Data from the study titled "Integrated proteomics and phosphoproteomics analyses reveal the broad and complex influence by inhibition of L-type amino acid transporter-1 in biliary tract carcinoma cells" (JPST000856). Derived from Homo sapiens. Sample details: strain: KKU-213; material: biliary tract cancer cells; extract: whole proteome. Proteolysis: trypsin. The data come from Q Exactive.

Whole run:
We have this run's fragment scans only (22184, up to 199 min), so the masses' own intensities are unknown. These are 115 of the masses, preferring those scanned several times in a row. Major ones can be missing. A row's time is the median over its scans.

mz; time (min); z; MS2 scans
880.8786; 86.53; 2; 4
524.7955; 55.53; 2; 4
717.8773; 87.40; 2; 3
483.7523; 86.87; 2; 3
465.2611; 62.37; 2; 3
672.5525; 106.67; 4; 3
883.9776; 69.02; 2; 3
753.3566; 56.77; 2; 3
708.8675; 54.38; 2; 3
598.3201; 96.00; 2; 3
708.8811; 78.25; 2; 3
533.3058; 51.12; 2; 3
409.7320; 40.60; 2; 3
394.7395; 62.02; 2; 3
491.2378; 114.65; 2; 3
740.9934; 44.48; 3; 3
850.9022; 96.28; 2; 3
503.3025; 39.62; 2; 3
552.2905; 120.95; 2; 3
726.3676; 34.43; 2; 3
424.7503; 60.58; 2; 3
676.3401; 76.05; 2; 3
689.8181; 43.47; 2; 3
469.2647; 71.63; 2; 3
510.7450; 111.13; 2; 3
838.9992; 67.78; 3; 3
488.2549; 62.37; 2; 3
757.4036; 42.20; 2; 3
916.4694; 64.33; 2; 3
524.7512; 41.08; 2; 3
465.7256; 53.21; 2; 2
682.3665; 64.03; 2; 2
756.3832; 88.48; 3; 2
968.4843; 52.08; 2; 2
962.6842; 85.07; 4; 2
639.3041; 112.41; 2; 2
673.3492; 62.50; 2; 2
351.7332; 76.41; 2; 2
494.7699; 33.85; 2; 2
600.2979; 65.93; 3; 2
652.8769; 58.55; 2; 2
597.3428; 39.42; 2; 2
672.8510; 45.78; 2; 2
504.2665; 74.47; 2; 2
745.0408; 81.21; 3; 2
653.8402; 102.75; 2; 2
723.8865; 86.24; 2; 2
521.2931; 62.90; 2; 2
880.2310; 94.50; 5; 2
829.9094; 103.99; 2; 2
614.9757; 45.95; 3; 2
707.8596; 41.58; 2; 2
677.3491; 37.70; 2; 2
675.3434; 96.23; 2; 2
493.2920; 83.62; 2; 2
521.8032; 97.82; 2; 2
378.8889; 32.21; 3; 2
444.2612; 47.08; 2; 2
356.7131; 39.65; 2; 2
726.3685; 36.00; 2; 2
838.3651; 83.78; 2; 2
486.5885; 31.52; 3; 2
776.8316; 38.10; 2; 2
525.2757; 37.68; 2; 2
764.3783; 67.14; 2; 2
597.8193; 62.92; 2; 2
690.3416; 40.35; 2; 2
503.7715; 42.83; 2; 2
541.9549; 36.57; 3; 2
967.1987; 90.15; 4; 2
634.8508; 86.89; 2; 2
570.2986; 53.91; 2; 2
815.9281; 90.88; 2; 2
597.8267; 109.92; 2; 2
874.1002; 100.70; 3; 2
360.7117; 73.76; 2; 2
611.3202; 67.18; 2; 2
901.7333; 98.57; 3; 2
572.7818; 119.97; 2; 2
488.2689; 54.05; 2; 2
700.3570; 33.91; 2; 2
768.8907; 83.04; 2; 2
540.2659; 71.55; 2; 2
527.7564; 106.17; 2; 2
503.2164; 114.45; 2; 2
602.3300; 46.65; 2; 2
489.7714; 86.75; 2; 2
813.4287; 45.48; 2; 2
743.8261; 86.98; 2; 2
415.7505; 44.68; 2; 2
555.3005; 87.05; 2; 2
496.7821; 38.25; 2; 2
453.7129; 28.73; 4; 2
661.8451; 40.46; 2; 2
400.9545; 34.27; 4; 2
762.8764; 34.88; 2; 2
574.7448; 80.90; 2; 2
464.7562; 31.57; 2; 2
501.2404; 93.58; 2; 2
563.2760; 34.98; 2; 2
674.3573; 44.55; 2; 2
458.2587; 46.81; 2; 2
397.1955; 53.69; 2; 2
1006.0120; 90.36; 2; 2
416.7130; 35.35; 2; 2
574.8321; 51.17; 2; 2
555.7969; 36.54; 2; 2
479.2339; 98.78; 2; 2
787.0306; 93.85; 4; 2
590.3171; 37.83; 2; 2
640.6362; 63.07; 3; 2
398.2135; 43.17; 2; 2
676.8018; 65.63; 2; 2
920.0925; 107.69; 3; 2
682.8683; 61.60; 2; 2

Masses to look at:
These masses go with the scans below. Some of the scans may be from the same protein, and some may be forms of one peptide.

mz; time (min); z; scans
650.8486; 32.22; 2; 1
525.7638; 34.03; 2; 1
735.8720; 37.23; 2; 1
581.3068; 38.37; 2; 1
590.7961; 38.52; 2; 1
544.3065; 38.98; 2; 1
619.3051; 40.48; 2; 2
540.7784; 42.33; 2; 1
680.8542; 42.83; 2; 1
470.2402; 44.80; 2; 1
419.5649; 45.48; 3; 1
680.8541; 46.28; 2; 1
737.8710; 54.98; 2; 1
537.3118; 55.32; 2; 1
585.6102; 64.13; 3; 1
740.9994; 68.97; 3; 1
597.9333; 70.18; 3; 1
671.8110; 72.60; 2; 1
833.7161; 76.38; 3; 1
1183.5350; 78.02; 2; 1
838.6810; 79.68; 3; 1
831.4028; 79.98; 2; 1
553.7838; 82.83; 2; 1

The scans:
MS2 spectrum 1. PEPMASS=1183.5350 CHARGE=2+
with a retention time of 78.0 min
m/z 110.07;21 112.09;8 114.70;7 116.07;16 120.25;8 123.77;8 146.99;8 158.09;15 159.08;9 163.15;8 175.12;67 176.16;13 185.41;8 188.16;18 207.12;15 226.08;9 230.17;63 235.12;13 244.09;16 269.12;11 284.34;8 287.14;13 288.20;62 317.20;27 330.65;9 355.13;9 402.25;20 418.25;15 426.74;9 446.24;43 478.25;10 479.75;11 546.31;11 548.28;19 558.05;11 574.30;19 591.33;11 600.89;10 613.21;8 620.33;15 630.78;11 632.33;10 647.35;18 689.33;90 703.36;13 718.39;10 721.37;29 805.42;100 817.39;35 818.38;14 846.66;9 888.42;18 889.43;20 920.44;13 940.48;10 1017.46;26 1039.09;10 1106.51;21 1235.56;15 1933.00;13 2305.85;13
Candidate sequences:
#1 [+229.1629]-SEQDQAENEGEDSAVLMER - confident, 99%
From: Eukaryotic translation initiation factor 3 subunit C (EIF3C, Q99613) (or a close relative)
Peak annotations:
805.42 → y7
689.33 → b4
175.12 → y1
230.17 → whole tag
446.24 → b2
817.39 → b5
317.20 → b1
1017.46 → b7
1106.51 → y10
889.43 → b6 13C
548.28 → y4
574.30 → b3
647.35 → y5
888.42 → b6
244.09 → int. QD
1235.56 → y11
418.25 → a2
158.09 → y1-NH3
920.44 → y8
287.14 → y2-NH3
546.31 → a3
718.39 → y6
159.08 → int. SA
112.09 → imm(R-NH3)

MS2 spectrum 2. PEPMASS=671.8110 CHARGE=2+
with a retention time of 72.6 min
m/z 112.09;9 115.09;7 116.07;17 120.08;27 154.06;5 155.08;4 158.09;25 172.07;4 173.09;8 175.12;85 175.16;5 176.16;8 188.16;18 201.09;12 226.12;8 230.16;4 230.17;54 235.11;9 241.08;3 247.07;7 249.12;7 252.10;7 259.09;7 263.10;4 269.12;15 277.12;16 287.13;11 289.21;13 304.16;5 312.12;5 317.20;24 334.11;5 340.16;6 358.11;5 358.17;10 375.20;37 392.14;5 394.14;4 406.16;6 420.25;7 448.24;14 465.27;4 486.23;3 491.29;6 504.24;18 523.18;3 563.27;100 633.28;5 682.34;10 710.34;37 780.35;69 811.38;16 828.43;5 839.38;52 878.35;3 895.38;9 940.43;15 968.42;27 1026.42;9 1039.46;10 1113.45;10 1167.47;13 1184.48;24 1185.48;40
Candidate sequences:
#1 [+229.1629]-SMDFEEAER - confident, 99%
From: Thioredoxin-like protein 1 (TXNL1, O43396)
Peak annotations:
563.27 → b3
175.12 → y1
780.35 → y6
230.17 → whole tag
839.38 → b5
710.34 → b4
375.20 → y3
120.08 → imm(F)
968.42 → b6
158.09 → y1-NH3
317.20 → b1
504.24 → y4
811.38 → a5
277.12 → int. FE
940.43 → a6
448.24 → b2
289.21 → a1
201.09 → int. EA
287.13 → y2-NH3
682.34 → a4
1039.46 → b7
358.17 → y3-NH3
1026.42 → y8
895.38 → y7
112.09 → imm(R-NH3)
235.11 → int. DF-CO
173.09 → int. EA-CO
259.09 → int. EE
249.12 → int. FE-CO
420.25 → a2
247.07 → int. MD
406.16 → int. FEE
304.16 → y2
633.28 → y5
392.14 → int. DFE
394.14 → int. MDF
263.10 → int. DF
486.23 → y4-H2O
523.18 → int. MDFE
241.08 → int. EE-H2O
878.35 → y7-NH3

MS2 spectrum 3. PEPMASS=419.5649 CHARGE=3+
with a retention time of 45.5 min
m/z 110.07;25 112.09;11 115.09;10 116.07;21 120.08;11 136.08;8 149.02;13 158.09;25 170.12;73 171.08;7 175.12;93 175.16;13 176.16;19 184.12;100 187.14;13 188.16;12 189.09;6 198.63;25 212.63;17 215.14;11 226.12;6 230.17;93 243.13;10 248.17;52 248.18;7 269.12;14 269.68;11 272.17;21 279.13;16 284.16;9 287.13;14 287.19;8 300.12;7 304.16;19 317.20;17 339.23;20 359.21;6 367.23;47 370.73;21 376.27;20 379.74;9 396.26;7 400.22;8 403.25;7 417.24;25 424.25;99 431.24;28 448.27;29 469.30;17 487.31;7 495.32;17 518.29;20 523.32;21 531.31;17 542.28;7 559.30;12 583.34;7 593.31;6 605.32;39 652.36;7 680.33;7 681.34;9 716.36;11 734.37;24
Candidate sequences:
#1 [+229.1629]-HGVESTLER - confident, 99%
From: Eukaryotic translation initiation factor 4 gamma 1 (EIF4G1, Q04637)
Peak annotations:
184.12 → b1++
424.25 → b2
230.17 → whole tag
175.12 → y1
367.23 → b1
605.32 → y5
417.24 → y3
158.09 → y1-NH3
110.07 → imm(H)
734.37 → y6
523.32 → b3
339.23 → a1
518.29 → y4
304.16 → y2
212.63 → b2++
495.32 → a3
287.13 → y2-NH3
187.14 → int. TL-CO
112.09 → imm(R-NH3)
716.36 → y6-H2O
215.14 → int. TL
243.13 → int. LE
400.22 → y3-NH3
171.08 → int. ST-H2O
652.36 → b4
396.26 → a2
189.09 → int. ST

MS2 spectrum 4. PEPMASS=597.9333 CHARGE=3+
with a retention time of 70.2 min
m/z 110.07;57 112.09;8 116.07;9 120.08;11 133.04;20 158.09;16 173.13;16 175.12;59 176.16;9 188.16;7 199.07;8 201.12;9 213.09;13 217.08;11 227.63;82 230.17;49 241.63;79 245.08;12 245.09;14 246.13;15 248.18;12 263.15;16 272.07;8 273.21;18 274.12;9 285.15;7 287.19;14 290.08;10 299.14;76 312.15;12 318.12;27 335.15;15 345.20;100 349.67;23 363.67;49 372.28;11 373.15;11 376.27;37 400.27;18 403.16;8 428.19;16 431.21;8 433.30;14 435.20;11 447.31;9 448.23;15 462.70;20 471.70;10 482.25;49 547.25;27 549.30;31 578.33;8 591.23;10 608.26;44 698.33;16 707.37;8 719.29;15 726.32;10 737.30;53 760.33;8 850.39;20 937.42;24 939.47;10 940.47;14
Candidate sequences:
#1 [+229.1629]-N[+0.9840]HDEESLEC[+57.0215]LC[+57.0215]R - confident, 99%
From: Eukaryotic translation initiation factor 4 gamma 1 (EIF4G1, Q04637) (or a close relative)
Peak annotations:
345.20 → b1
241.63 → b2++
299.14 → b3++
175.12 → y1
110.07 → imm(H)
737.30 → y5
363.67 → b4++
230.17 → whole tag
482.25 → b2
608.26 → y4
318.12 → y2-NH3
937.42 → y7
133.04 → imm(C(cam))
850.39 → y6
462.70 → b6-H2O++
158.09 → y1-NH3
173.13 → int. SL-CO
428.19 → b5++
698.33 → a4
246.13 → int. C[+57.0215]L-CO
335.15 → y2
448.23 → y3
719.29 → y5-H2O
245.08 → int. DE
217.08 → int. ES
471.70 → b6++
726.32 → b4
591.23 → y4-NH3
290.08 → int. EC[+57.0215]
274.12 → int. C[+57.0215]L
201.12 → int. SL
199.07 → int. ES-H2O
112.09 → imm(R-NH3)
431.21 → y3-NH3
272.07 → int. EC[+57.0215]-H2O
403.16 → int. LEC[+57.0215]

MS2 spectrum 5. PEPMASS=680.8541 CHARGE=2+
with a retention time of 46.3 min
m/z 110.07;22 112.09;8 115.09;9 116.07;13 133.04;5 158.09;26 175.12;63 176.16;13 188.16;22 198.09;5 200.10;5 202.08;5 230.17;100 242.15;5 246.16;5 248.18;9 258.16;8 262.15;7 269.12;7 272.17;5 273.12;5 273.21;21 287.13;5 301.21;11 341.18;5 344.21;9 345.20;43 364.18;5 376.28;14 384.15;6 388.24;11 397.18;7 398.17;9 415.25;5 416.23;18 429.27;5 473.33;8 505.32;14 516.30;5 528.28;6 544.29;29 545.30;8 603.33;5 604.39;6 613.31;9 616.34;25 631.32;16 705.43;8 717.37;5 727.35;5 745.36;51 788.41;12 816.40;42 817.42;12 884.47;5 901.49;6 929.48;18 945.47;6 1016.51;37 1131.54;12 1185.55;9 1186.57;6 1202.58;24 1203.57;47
Candidate sequences:
#1 [+229.1629]-N[+0.9840]AQSNALQER - confident, 99%
From: Cation-independent mannose-6-phosphate receptor (IGF2R, P11717)
Peak annotations:
230.17 → whole tag
175.12 → y1
745.36 → b5
345.20 → b1
816.40 → b6
1016.51 → y9
544.29 → b3
158.09 → y1-NH3
616.34 → y5
929.48 → b7
416.23 → b2
631.32 → b4
817.42 → y7
788.41 → a6
388.24 → a2
613.31 → b4-H2O
545.30 → y4
112.09 → imm(R-NH3)
528.28 → y4-NH3
901.49 → a7
945.47 → y8
200.10 → int. AQ
717.37 → a5
516.30 → a3
287.13 → y2-NH3
727.35 → b5-H2O
202.08 → int. SN
603.33 → a4
273.12 → int. SNA
242.15 → int. LQ

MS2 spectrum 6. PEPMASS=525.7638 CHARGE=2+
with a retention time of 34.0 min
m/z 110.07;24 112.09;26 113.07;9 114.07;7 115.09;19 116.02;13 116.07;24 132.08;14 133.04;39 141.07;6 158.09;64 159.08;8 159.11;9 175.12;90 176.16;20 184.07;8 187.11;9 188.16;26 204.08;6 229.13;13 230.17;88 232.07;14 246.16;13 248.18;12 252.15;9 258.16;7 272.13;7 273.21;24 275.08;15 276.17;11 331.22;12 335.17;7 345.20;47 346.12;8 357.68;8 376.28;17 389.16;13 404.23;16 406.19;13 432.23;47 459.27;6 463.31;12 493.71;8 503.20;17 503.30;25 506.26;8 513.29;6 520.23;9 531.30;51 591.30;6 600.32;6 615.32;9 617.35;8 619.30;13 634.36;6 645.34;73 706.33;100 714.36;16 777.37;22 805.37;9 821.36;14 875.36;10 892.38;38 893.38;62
Candidate sequences:
#1 [+229.1629]-DSVNC[+57.0215]AR - confident, 99%
From: Ubiquitin carboxyl-terminal hydrolase 9X (USP9X, Q93008)
Peak annotations:
706.33 → y6
175.12 → y1
230.17 → whole tag
645.34 → b4
158.09 → y1-NH3
531.30 → b3
432.23 → b2
345.20 → b1
133.04 → imm(C(cam))
112.09 → imm(R-NH3)
503.30 → a3
777.37 → a5
503.20 → y4-NH3
404.23 → a2
275.08 → int. NC[+57.0215]
232.07 → int. C[+57.0215]A
406.19 → y3
246.16 → y2
619.30 → y5
389.16 → y3-NH3
229.13 → y2-NH3
159.11 → int. SV-CO
805.37 → b5
187.11 → int. SV
520.23 → y4
617.35 → a4
346.12 → int. NC[+57.0215]A
513.29 → b3-H2O
204.08 → int. C[+57.0215]A-CO

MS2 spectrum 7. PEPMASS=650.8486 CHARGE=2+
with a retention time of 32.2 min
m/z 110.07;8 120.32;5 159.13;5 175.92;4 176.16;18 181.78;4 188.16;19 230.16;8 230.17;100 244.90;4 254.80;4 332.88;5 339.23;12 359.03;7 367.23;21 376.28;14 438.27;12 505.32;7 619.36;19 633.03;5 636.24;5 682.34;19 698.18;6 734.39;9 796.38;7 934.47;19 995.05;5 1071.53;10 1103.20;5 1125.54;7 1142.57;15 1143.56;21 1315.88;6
Candidate sequences:
#1 [+229.1629]-HAEDNEK[+229.1629] - confident, 99%
From: Nucleolar protein 8 (NOL8, Q76FK4)
Peak annotations:
230.17 → whole tag
367.23 → b1
619.36 → y3
682.34 → b4
934.47 → y6
376.28 → y1
339.23 → a1
438.27 → b2
734.39 → y4
110.07 → imm(H)
505.32 → y2
796.38 → b5

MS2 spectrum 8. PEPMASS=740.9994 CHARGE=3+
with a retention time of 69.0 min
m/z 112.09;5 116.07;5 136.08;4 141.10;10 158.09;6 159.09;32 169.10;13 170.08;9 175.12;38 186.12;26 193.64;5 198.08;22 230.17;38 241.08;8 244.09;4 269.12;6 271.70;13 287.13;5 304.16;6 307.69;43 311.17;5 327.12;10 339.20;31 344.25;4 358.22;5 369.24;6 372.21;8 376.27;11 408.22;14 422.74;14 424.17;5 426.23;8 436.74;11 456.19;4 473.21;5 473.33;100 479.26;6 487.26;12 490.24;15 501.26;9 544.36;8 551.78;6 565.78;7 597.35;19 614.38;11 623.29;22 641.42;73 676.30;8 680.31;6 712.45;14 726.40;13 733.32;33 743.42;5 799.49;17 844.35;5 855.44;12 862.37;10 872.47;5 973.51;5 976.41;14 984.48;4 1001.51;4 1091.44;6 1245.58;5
Candidate sequences:
#1 [+229.1629]-RLDEEEEDNEGGEWER - confident, 99%
From: Eukaryotic translation initiation factor 3 subunit C (EIF3C, Q99613)
Peak annotations:
307.69 → b3++
230.17 → whole tag
175.12 → y1
733.32 → y6
159.09 → imm(W)
623.29 → b8++
597.35 → b3-NH3
490.24 → y3
976.41 → y8
726.40 → b4-NH3
855.44 → b5-NH3
614.38 → b3
436.74 → b5++
862.37 → y7
501.26 → b6++
372.21 → b4++
676.30 → y5
565.78 → b7++
680.31 → b9++
304.16 → y2
158.09 → y1-NH3
1091.44 → y9
193.64 → b1++
1245.58 → b8
844.35 → y7-H2O
872.47 → b5
112.09 → imm(R-NH3)
473.21 → y3-NH3
743.42 → b4
973.51 → a6
287.13 → y2-NH3
1001.51 → b6
984.48 → b6-NH3
244.09 → int. NE

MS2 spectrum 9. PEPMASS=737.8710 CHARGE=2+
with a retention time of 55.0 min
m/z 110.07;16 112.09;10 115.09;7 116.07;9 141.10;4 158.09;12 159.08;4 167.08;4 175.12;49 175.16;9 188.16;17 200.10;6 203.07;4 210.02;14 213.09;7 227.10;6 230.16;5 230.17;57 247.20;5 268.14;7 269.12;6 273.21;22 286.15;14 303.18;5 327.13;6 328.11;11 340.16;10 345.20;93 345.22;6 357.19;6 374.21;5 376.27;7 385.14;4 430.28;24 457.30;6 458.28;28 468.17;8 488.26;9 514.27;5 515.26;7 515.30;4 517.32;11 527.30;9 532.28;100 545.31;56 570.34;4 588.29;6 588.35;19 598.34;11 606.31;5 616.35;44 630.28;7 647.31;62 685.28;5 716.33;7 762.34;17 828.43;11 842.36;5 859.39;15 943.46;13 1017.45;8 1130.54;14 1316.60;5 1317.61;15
Candidate sequences:
#1 [+229.1629]-DISAPN[+0.9840]DGTAQR - confident, 99%
From: Tyrosyl-DNA phosphodiesterase 1 (TDP1, Q9NUW8)
Peak annotations:
532.28 → y5
345.20 → b1
647.31 → y6
230.17 → whole tag
545.31 → b3
175.12 → y1
616.35 → b4
458.28 → b2
430.28 → a2
588.35 → a4
762.34 → y7
859.39 → y8
1130.54 → y11
286.15 → y2-NH3
943.46 → b7
158.09 → y1-NH3
598.34 → b4-H2O
828.43 → b6
328.11 → int. PN[+0.9840]D
517.32 → a3
112.09 → imm(R-NH3)
527.30 → b3-H2O
1017.45 → y10
515.26 → y5-NH3
630.28 → y6-NH3
213.09 → int. PN[+0.9840]
200.10 → int. AQ
357.19 → y3-NH3
842.36 → y8-NH3
303.18 → y2
514.27 → y5-H2O
374.21 → y3
159.08 → int. SA
385.14 → int. PN[+0.9840]DG

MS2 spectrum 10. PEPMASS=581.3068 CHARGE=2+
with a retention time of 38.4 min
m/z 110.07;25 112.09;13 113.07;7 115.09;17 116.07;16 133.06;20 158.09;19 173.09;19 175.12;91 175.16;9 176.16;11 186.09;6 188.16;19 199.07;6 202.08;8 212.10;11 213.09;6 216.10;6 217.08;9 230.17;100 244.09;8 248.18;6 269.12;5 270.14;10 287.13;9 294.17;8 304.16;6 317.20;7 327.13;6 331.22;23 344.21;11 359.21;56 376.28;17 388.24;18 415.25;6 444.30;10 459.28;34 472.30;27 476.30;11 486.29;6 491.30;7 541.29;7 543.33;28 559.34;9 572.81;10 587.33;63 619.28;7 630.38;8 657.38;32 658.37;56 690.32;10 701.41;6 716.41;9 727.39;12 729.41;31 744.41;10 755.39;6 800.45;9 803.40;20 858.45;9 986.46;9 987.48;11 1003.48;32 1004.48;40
Candidate sequences:
#1 [+229.1629]-EIANSNER - confident, 99%
From: Transcription factor AP-4 (TFAP4, Q01664)
Peak annotations:
230.17 → whole tag
175.12 → y1
359.21 → b1
657.38 → b4
543.33 → b3
472.30 → b2
331.22 → a1
803.40 → y7
158.09 → y1-NH3
112.09 → imm(R-NH3)
744.41 → b5
690.32 → y6
444.30 → a2
716.41 → a5
858.45 → b6
287.13 → y2-NH3
619.28 → y5
304.16 → y2

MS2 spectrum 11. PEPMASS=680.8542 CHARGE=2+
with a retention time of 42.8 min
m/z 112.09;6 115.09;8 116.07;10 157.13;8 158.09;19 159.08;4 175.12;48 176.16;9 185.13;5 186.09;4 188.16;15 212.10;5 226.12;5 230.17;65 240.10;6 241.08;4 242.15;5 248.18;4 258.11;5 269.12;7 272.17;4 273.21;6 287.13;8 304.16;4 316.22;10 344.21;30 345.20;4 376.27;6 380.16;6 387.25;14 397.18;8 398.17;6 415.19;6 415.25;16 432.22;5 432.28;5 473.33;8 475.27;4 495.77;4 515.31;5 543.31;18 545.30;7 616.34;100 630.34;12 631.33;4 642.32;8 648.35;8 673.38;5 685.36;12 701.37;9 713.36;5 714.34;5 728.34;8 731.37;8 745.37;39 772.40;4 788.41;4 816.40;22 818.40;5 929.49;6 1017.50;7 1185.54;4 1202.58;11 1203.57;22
The same precursor as scan 5, but 3 min earlier. A modification may sit on another residue here, which would move the fragments between the two sites. Shared peaks include that scan's b5, b6, b7, y1, y4 and y5.
Candidate sequences:
#1 [+229.1629]-NAQSN[+0.9840]ALQER - confident, 99%
From: Cation-independent mannose-6-phosphate receptor (IGF2R, P11717)
Peak annotations:
616.34 → y5
230.17 → whole tag
175.12 → y1
745.37 → b5
344.21 → b1
816.40 → b6
158.09 → y1-NH3
543.31 → b3
415.25 → b2
387.25 → a2
630.34 → b4
316.22 → a1
157.13 → int. AL-CO
731.37 → y6
287.13 → y2-NH3
728.34 → b5-NH3
1017.50 → y9
545.30 → y4
112.09 → imm(R-NH3)
415.19 → y3-NH3
929.49 → b7
240.10 → int. QE-H2O
258.11 → int. QE
714.34 → y6-NH3
185.13 → int. AL
515.31 → a3
818.40 → y7
713.36 → y6-H2O
432.22 → y3
242.15 → int. LQ
304.16 → y2
788.41 → a6

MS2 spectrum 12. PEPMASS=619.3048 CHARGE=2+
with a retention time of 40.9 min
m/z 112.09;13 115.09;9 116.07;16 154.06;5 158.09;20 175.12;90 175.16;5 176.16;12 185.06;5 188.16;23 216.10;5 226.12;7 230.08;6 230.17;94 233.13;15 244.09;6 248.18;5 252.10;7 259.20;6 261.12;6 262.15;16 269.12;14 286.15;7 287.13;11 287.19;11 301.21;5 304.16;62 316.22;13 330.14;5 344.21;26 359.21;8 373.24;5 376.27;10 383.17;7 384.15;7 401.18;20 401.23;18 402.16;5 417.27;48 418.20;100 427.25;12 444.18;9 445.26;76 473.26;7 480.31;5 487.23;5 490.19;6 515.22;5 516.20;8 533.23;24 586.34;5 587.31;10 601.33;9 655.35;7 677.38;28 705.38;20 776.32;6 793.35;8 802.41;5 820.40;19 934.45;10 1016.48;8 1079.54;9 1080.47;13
Candidate sequences:
#1 [+229.1629]-GGTPYN[+0.9840]NER - fairly confident, 95%
From: Cation-independent mannose-6-phosphate receptor (IGF2R, P11717)
Peak annotations:
418.20 → y3
230.17 → whole tag
175.12 → y1
445.26 → b3
304.16 → y2
417.27 → a3
677.38 → a5
344.21 → b2
533.23 → y4
401.18 → y3-NH3
158.09 → y1-NH3
705.38 → b5
820.40 → b6
233.13 → int. PY-CO
112.09 → imm(R-NH3)
316.22 → a2
427.25 → b3-H2O
287.13 → y2-NH3
287.19 → b1
934.45 → b7
793.35 → y6
516.20 → y4-NH3
286.15 → y2-H2O
776.32 → y6-NH3
490.19 → int. PYN[+0.9840]N
230.08 → int. N[+0.9840]N
261.12 → int. PY
259.20 → a1
244.09 → int. NE
216.10 → int. NE-CO
515.22 → y4-H2O

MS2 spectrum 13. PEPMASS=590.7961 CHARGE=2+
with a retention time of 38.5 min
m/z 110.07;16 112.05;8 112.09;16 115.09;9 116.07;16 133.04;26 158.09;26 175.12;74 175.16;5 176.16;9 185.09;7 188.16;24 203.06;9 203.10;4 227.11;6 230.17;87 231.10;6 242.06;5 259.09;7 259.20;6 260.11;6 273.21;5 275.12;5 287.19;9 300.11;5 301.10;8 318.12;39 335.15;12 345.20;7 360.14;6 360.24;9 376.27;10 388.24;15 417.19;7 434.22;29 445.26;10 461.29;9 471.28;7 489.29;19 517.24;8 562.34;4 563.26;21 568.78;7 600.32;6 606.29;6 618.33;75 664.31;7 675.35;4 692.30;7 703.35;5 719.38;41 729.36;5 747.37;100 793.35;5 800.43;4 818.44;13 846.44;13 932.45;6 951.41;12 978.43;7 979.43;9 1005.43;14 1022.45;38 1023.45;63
Candidate sequences:
#1 [+229.1629]-GTTEEVC[+57.0215]R - confident, 99%
From: Eukaryotic translation initiation factor 3 subunit C (EIF3C, Q99613) (or a close relative)
Peak annotations:
747.37 → b5
230.17 → whole tag
618.33 → b4
175.12 → y1
719.38 → a5
318.12 → y2-NH3
434.22 → y3
133.04 → imm(C(cam))
158.09 → y1-NH3
563.26 → y4
489.29 → b3
112.09 → imm(R-NH3)
388.24 → b2
846.44 → b6
818.44 → a6
335.15 → y2
287.19 → b1
461.29 → a3
360.24 → a2
417.19 → y3-NH3
471.28 → b3-H2O
692.30 → y5
259.09 → int. EE
185.09 → int. TT-H2O
360.14 → int. TEE
259.20 → a1
260.11 → int. VC[+57.0215]
600.32 → b4-H2O
231.10 → int. TE
793.35 → y6
729.36 → b5-H2O
203.10 → int. TT

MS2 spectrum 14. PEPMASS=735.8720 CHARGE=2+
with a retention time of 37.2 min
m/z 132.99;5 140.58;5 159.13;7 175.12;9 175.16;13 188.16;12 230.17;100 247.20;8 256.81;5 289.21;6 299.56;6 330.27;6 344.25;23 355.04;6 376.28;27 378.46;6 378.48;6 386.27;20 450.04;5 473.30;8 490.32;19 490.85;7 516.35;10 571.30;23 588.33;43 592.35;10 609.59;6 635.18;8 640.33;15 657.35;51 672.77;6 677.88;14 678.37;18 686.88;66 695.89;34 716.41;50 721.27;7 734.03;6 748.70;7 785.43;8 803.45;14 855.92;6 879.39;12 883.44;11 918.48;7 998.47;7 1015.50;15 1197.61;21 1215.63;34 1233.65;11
Candidate sequences:
#1 [+229.1629]-RSDS[+79.9663]PENK[+229.1629] - confident, 99%
From: WW domain-containing adapter protein with coiled-coil (WAC, Q9BTA9)
Peak annotations:
230.17 → whole tag
686.88 → p-H3PO4++
657.35 → b4-H3PO4
716.41 → y4
588.33 → b3
376.28 → y1
571.30 → b3-NH3
386.27 → b1
490.32 → y2
883.44 → b6-H3PO4
473.30 → b2
785.43 → y5-H3PO4

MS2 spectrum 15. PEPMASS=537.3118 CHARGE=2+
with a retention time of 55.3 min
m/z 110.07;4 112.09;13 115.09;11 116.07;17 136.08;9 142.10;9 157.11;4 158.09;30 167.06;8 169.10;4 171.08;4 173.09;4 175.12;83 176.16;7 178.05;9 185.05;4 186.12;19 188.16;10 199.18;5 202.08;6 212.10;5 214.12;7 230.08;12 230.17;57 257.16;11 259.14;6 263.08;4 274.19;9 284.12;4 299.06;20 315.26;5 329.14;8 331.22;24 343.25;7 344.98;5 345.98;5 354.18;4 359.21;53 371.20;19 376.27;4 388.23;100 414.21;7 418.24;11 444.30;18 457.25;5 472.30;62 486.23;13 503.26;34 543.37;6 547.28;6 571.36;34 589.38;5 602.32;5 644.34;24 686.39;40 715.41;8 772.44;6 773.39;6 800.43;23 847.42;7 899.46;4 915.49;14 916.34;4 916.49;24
Candidate sequences:
#1 [+229.1629]-EIVN[+0.9840]NVR - confident, 99%
From: DNA topoisomerase 2-beta (TOP2B, Q02880)
Peak annotations:
388.23 → y3
175.12 → y1
472.30 → b2
230.17 → whole tag
359.21 → b1
686.39 → b4
503.26 → y4
571.36 → b3
158.09 → y1-NH3
331.22 → a1
800.43 → b5
371.20 → y3-NH3
186.12 → int. NV-CO
444.30 → a2
486.23 → y4-NH3
112.09 → imm(R-NH3)
230.08 → int. N[+0.9840]N
257.16 → y2-NH3
274.19 → y2
329.14 → int. VN[+0.9840]N
715.41 → y6
214.12 → int. NV
202.08 → int. N[+0.9840]N-CO
772.44 → a5
543.37 → a3
602.32 → y5
157.11 → y1-H2O

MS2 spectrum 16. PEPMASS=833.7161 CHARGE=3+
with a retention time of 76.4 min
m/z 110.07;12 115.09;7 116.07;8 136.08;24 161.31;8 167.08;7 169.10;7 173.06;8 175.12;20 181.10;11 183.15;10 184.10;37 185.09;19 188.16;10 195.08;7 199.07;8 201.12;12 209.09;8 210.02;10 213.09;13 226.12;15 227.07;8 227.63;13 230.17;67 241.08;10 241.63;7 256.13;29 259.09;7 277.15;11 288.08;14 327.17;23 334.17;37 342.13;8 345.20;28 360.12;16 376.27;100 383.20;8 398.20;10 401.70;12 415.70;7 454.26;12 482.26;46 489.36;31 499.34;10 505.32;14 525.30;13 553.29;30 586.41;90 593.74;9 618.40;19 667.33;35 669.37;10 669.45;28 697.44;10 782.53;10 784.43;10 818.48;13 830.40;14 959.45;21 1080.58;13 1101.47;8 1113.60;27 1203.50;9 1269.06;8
Candidate sequences:
#1 [+229.1629]-DHANYEEDEN[+0.9840]GDIT[+79.9663]PIK[+229.1629] - fairly confident, 90%
From: M-phase phosphoprotein 6 (MPHOSPH6, Q99547)
Peak annotations:
376.27 → y1
586.41 → y3
230.17 → whole tag
482.26 → b2
334.17 → b4++
667.33 → b4
489.36 → y2
553.29 → b3
345.20 → b1
669.45 → y4-H3PO4
136.08 → imm(Y)
959.45 → b6
288.08 → int. N[+0.9840]GD
830.40 → b5
525.30 → a3
454.26 → a2
110.07 → imm(H)
277.15 → b3++
782.53 → y5-H3PO4
241.08 → int. EE-H2O
593.74 → b8-NH3++
1203.50 → b8
173.06 → int. N[+0.9840]G
241.63 → b2++
259.09 → int. EE
415.70 → b5++

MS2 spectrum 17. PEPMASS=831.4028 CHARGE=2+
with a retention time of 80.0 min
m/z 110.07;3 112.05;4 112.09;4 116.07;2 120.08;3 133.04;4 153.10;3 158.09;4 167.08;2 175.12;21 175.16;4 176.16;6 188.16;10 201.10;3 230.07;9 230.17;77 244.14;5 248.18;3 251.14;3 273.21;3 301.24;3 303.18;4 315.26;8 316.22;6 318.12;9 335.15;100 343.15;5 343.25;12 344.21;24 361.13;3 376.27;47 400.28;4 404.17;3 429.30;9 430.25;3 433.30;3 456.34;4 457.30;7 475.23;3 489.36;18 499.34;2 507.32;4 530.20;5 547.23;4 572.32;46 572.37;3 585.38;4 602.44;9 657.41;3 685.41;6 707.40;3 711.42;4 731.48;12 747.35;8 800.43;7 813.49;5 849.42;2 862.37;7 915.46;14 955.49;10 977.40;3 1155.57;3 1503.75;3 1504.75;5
Candidate sequences:
#1 [+229.1629]-NIDIN[+0.9840]DVTPN[+0.9840]C[+57.0215]R - confident, 99%
From: 26S proteasome regulatory subunit 8 (PSMC5, P62195)
Peak annotations:
335.15 → y2
230.17 → whole tag
572.32 → b3
344.21 → b1
175.12 → y1
915.46 → b6
429.30 → a2
318.12 → y2-NH3
747.35 → y6
862.37 → y7
457.30 → b2
800.43 → b5
685.41 → b4
316.22 → a1
530.20 → y4-NH3
547.23 → y4
112.09 → imm(R-NH3)
158.09 → y1-NH3
133.04 → imm(C(cam))
657.41 → a4
977.40 → y8

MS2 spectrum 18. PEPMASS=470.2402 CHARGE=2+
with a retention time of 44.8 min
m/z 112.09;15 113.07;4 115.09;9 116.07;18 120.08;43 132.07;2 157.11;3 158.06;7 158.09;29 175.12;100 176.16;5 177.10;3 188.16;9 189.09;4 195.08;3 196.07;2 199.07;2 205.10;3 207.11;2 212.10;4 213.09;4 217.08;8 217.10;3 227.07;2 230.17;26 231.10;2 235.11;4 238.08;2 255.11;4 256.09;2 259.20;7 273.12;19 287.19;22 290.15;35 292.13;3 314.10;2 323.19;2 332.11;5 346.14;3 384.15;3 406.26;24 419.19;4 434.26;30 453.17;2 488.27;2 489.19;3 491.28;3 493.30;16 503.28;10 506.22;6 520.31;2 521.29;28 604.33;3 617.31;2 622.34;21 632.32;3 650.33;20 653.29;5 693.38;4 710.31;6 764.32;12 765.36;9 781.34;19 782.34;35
Candidate sequences: no peptide assigned

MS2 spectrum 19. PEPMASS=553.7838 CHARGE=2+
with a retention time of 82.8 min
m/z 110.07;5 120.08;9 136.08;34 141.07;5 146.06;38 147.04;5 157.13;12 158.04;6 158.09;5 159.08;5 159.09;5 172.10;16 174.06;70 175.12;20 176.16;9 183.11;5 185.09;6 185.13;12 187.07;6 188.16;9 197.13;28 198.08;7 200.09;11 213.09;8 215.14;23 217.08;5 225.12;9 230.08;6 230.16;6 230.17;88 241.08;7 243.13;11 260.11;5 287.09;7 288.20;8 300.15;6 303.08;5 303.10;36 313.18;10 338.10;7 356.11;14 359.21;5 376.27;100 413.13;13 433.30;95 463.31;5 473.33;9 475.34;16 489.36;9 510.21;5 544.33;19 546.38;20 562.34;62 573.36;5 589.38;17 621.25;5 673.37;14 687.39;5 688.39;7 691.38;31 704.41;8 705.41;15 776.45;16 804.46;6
Candidate sequences:
#1 [+42.0106]-MELEEGK[+229.1629] - confident, 99%
From: 26S proteasome regulatory subunit 8 (PSMC5, P62195)
Peak annotations:
376.27 → y1
433.30 → y2
230.17 → whole tag
174.06 → b1
562.34 → y3
146.06 → a1
303.10 → b2
691.38 → y4
215.14 → int. EL-CO
544.33 → y3-H2O
673.37 → y4-H2O
243.13 → int. EL
225.12 → int. EL-H2O
804.46 → y5
187.07 → int. EG
159.08 → int. EG-CO

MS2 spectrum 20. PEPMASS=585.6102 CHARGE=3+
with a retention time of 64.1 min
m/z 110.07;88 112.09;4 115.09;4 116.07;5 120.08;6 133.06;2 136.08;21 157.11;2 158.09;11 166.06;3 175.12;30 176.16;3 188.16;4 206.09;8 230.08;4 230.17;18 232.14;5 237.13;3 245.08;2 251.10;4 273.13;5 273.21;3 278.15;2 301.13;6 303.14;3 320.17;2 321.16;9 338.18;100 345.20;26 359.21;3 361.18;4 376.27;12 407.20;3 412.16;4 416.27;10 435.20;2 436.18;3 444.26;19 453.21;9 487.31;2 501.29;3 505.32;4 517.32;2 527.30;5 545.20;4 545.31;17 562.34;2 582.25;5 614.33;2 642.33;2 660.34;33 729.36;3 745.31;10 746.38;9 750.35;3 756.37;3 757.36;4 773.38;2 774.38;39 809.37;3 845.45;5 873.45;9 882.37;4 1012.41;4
Candidate sequences:
#1 [+229.1629]-DVTN[+0.9840]NVHYEN[+0.9840]YR - fairly confident, 95%
From: Septin-7 (SEPTIN7, Q16181)
Peak annotations:
338.18 → y2
110.07 → imm(H)
774.38 → b5
660.34 → b4
175.12 → y1
345.20 → b1
136.08 → imm(Y)
444.26 → b2
230.17 → whole tag
545.31 → b3
158.09 → y1-NH3
745.31 → y5
416.27 → a2
873.45 → b6
321.16 → y2-NH3
453.21 → y3
746.38 → a5
301.13 → int. HY
582.25 → y4
845.45 → a6
273.13 → int. HY-CO
527.30 → b3-H2O
545.20 → int. HYEN[+0.9840]
757.36 → b5-NH3
112.09 → imm(R-NH3)
882.37 → y6
230.08 → int. N[+0.9840]N
756.37 → b5-H2O
436.18 → y3-NH3
237.13 → int. VH
517.32 → a3
320.17 → y2-H2O
642.33 → b4-H2O
435.20 → y3-H2O
245.08 → int. EN[+0.9840]
157.11 → y1-H2O

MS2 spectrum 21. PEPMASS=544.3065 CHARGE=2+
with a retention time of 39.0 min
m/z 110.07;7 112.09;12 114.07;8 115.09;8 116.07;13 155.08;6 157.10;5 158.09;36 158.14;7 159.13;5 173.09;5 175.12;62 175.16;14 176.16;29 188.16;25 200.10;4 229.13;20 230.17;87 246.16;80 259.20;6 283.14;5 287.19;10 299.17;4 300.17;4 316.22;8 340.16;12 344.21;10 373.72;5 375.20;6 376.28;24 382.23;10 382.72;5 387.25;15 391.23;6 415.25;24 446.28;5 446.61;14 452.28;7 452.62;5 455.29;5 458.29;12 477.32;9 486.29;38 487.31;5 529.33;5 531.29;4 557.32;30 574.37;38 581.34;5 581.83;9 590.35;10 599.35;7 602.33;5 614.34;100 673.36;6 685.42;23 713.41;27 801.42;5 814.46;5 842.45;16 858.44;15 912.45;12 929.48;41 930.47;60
Candidate sequences:
#1 [+229.1629]-GGAAAGVEAR - confident, 99%
From: Mitochondrial carrier homolog 1 (MTCH1, Q9NZJ7)
Peak annotations:
614.34 → b6
230.17 → whole tag
246.16 → y2
175.12 → y1
486.29 → b4
158.09 → y1-NH3
557.32 → b5
713.41 → b7
415.25 → b3
685.42 → a7
229.13 → y2-NH3
842.45 → b8
387.25 → a3
458.29 → a4
112.09 → imm(R-NH3)
344.21 → b2
287.19 → b1
316.22 → a2
673.36 → y7
375.20 → y3
259.20 → a1
157.10 → int. GV
814.46 → a8
602.33 → y6
529.33 → a5
801.42 → y9
299.17 → int. AAGV
200.10 → int. GAA
531.29 → y5

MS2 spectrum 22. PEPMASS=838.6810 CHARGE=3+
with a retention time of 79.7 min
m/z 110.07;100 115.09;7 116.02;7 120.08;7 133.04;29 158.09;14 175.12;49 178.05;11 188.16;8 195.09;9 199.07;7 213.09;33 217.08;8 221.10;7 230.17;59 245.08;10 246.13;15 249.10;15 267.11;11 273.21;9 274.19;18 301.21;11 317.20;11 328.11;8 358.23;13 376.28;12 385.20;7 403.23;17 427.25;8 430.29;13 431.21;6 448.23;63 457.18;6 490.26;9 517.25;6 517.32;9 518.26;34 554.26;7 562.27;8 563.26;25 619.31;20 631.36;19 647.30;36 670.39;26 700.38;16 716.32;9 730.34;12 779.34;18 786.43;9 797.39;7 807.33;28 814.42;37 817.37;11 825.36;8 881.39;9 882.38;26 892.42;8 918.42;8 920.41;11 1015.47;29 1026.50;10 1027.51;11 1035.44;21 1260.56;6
Candidate sequences:
#1 [+229.1629]-AGC[+57.0215]EC[+57.0215]LN[+0.9840]ESDEHGFDN[+0.9840]C[+57.0215]LR - fairly confident, 85%
#2 [+229.1629]-AGC[+57.0215]EC[+57.0215]LNESDEHGFDN[+0.9840]C[+57.0215]LR isolated at M+1 - doubtful, 10%
The 1 Da shift has two readings: isotope or deamidation.
From: Thioredoxin-like protein 1 (TXNL1, O43396)
Peak annotations, assuming the first:
110.07 → imm(H)
448.23 → y3
230.17 → whole tag
175.12 → y1
647.30 → b4
518.26 → b3
133.04 → imm(C(cam))
807.33 → b5
882.38 → y7
563.26 → y4
1035.44 → b7
619.31 → a4
779.34 → a5
249.10 → int. EH-H2O
158.09 → y1-NH3
358.23 → b2
267.11 → int. EH
301.21 → b1
920.41 → b6
245.08 → int. N[+0.9840]E
273.21 → a1
195.09 → int. HG
490.26 → a3
217.08 → int. ES
825.36 → y6
892.42 → a6
199.07 → int. ES-H2O
120.08 → imm(F)
431.21 → y3-NH3
457.18 → int. HGFD

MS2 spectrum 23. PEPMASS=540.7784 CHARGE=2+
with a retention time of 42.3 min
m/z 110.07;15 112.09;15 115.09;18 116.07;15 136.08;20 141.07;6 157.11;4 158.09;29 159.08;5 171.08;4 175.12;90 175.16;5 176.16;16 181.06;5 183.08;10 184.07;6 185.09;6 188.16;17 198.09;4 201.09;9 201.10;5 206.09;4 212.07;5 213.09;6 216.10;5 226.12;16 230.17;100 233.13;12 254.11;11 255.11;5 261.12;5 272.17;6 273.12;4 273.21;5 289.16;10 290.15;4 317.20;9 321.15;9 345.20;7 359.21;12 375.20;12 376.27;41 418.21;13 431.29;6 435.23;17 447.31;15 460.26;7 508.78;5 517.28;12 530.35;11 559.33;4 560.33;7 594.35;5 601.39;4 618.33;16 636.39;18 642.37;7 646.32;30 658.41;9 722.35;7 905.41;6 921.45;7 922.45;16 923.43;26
Candidate sequences:
#1 [+229.1629]-ETGEPYR - fairly confident, 95%
From: Eukaryotic translation initiation factor 4 gamma 1 (EIF4G1, Q04637)
Peak annotations:
230.17 → whole tag
175.12 → y1
646.32 → b4
158.09 → y1-NH3
136.08 → imm(Y)
435.23 → y3
618.33 → a4
112.09 → imm(R-NH3)
418.21 → y3-NH3
359.21 → b1
517.28 → b3
321.15 → y2-NH3
722.35 → y6
460.26 → b2
157.11 → y1-H2O

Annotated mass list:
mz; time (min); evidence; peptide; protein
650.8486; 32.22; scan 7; [+229.1629]-HAEDNEK[+229.1629]; NOL8
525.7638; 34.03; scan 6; [+229.1629]-DSVNC[+57.0215]AR; USP9X
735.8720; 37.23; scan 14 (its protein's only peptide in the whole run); [+229.1629]-RSDS[+79.9663]PENK[+229.1629]; WAC (rests on one peptide)
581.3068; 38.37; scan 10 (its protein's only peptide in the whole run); [+229.1629]-EIANSNER; TFAP4 (rests on one peptide)
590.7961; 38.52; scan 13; [+229.1629]-GTTEEVC[+57.0215]R; EIF3C (or a close relative)
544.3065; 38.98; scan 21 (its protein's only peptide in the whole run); [+229.1629]-GGAAAGVEAR; MTCH1 (rests on one peptide)
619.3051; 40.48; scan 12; [+229.1629]-GGTPYN[+0.9840]NER; IGF2R
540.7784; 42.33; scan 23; [+229.1629]-ETGEPYR; EIF4G1
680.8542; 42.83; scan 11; [+229.1629]-NAQSN[+0.9840]ALQER; IGF2R
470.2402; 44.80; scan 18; unknown; -
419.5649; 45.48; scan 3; [+229.1629]-HGVESTLER; EIF4G1
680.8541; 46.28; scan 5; [+229.1629]-N[+0.9840]AQSNALQER; IGF2R
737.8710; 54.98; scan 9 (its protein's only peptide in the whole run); [+229.1629]-DISAPN[+0.9840]DGTAQR; TDP1 (rests on one peptide)
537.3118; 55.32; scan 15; [+229.1629]-EIVN[+0.9840]NVR; TOP2B
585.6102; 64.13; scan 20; [+229.1629]-DVTN[+0.9840]NVHYEN[+0.9840]YR; SEPTIN7
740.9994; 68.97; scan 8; [+229.1629]-RLDEEEEDNEGGEWER; EIF3C
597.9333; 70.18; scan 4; [+229.1629]-N[+0.9840]HDEESLEC[+57.0215]LC[+57.0215]R; EIF4G1 (or a close relative)
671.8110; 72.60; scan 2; [+229.1629]-SMDFEEAER; TXNL1
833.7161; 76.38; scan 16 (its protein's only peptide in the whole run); [+229.1629]-DHANYEEDEN[+0.9840]GDIT[+79.9663]PIK[+229.1629]; MPHOSPH6 (rests on one peptide)
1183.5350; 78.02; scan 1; [+229.1629]-SEQDQAENEGEDSAVLMER; EIF3C (or a close relative)
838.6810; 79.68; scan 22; [+229.1629]-AGC[+57.0215]EC[+57.0215]LN[+0.9840]ESDEHGFDN[+0.9840]C[+57.0215]LR; TXNL1
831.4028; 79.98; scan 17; [+229.1629]-NIDIN[+0.9840]DVTPN[+0.9840]C[+57.0215]R; PSMC5
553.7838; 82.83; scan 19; [+42.0106]-MELEEGK[+229.1629]; PSMC5

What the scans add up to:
- Scans 1, 8 and 13: 3 peptides of Eukaryotic translation initiation factor 3 subunit C (EIF3C, Q99613). These scans cover residues 288-303, 494-501 and 532-550 of its 913 residues. 2 of the peptides could also come from a close relative.
- Scans 2 and 22: 2 peptides of Thioredoxin-like protein 1 (TXNL1, O43396). These scans cover residues 133-151 and 203-211 of its 289 residues.
- Scans 3, 4 and 23: 3 peptides of Eukaryotic translation initiation factor 4 gamma 1 (EIF4G1, Q04637). These scans cover residues 306-312, 926-937 and 1281-1289 of its 1599 residues. 1 of the peptides could also come from a close relative.
- Scans 5, 11 and 12: 2 peptides of Cation-independent mannose-6-phosphate receptor (IGF2R, P11717). These scans cover residues 711-719 and 2437-2446 of its 2491 residues.
- Scans 17 and 19: 2 peptides of 26S proteasome regulatory subunit 8 (PSMC5, P62195). These scans cover residues 9-15 and 102-113 of its 406 residues.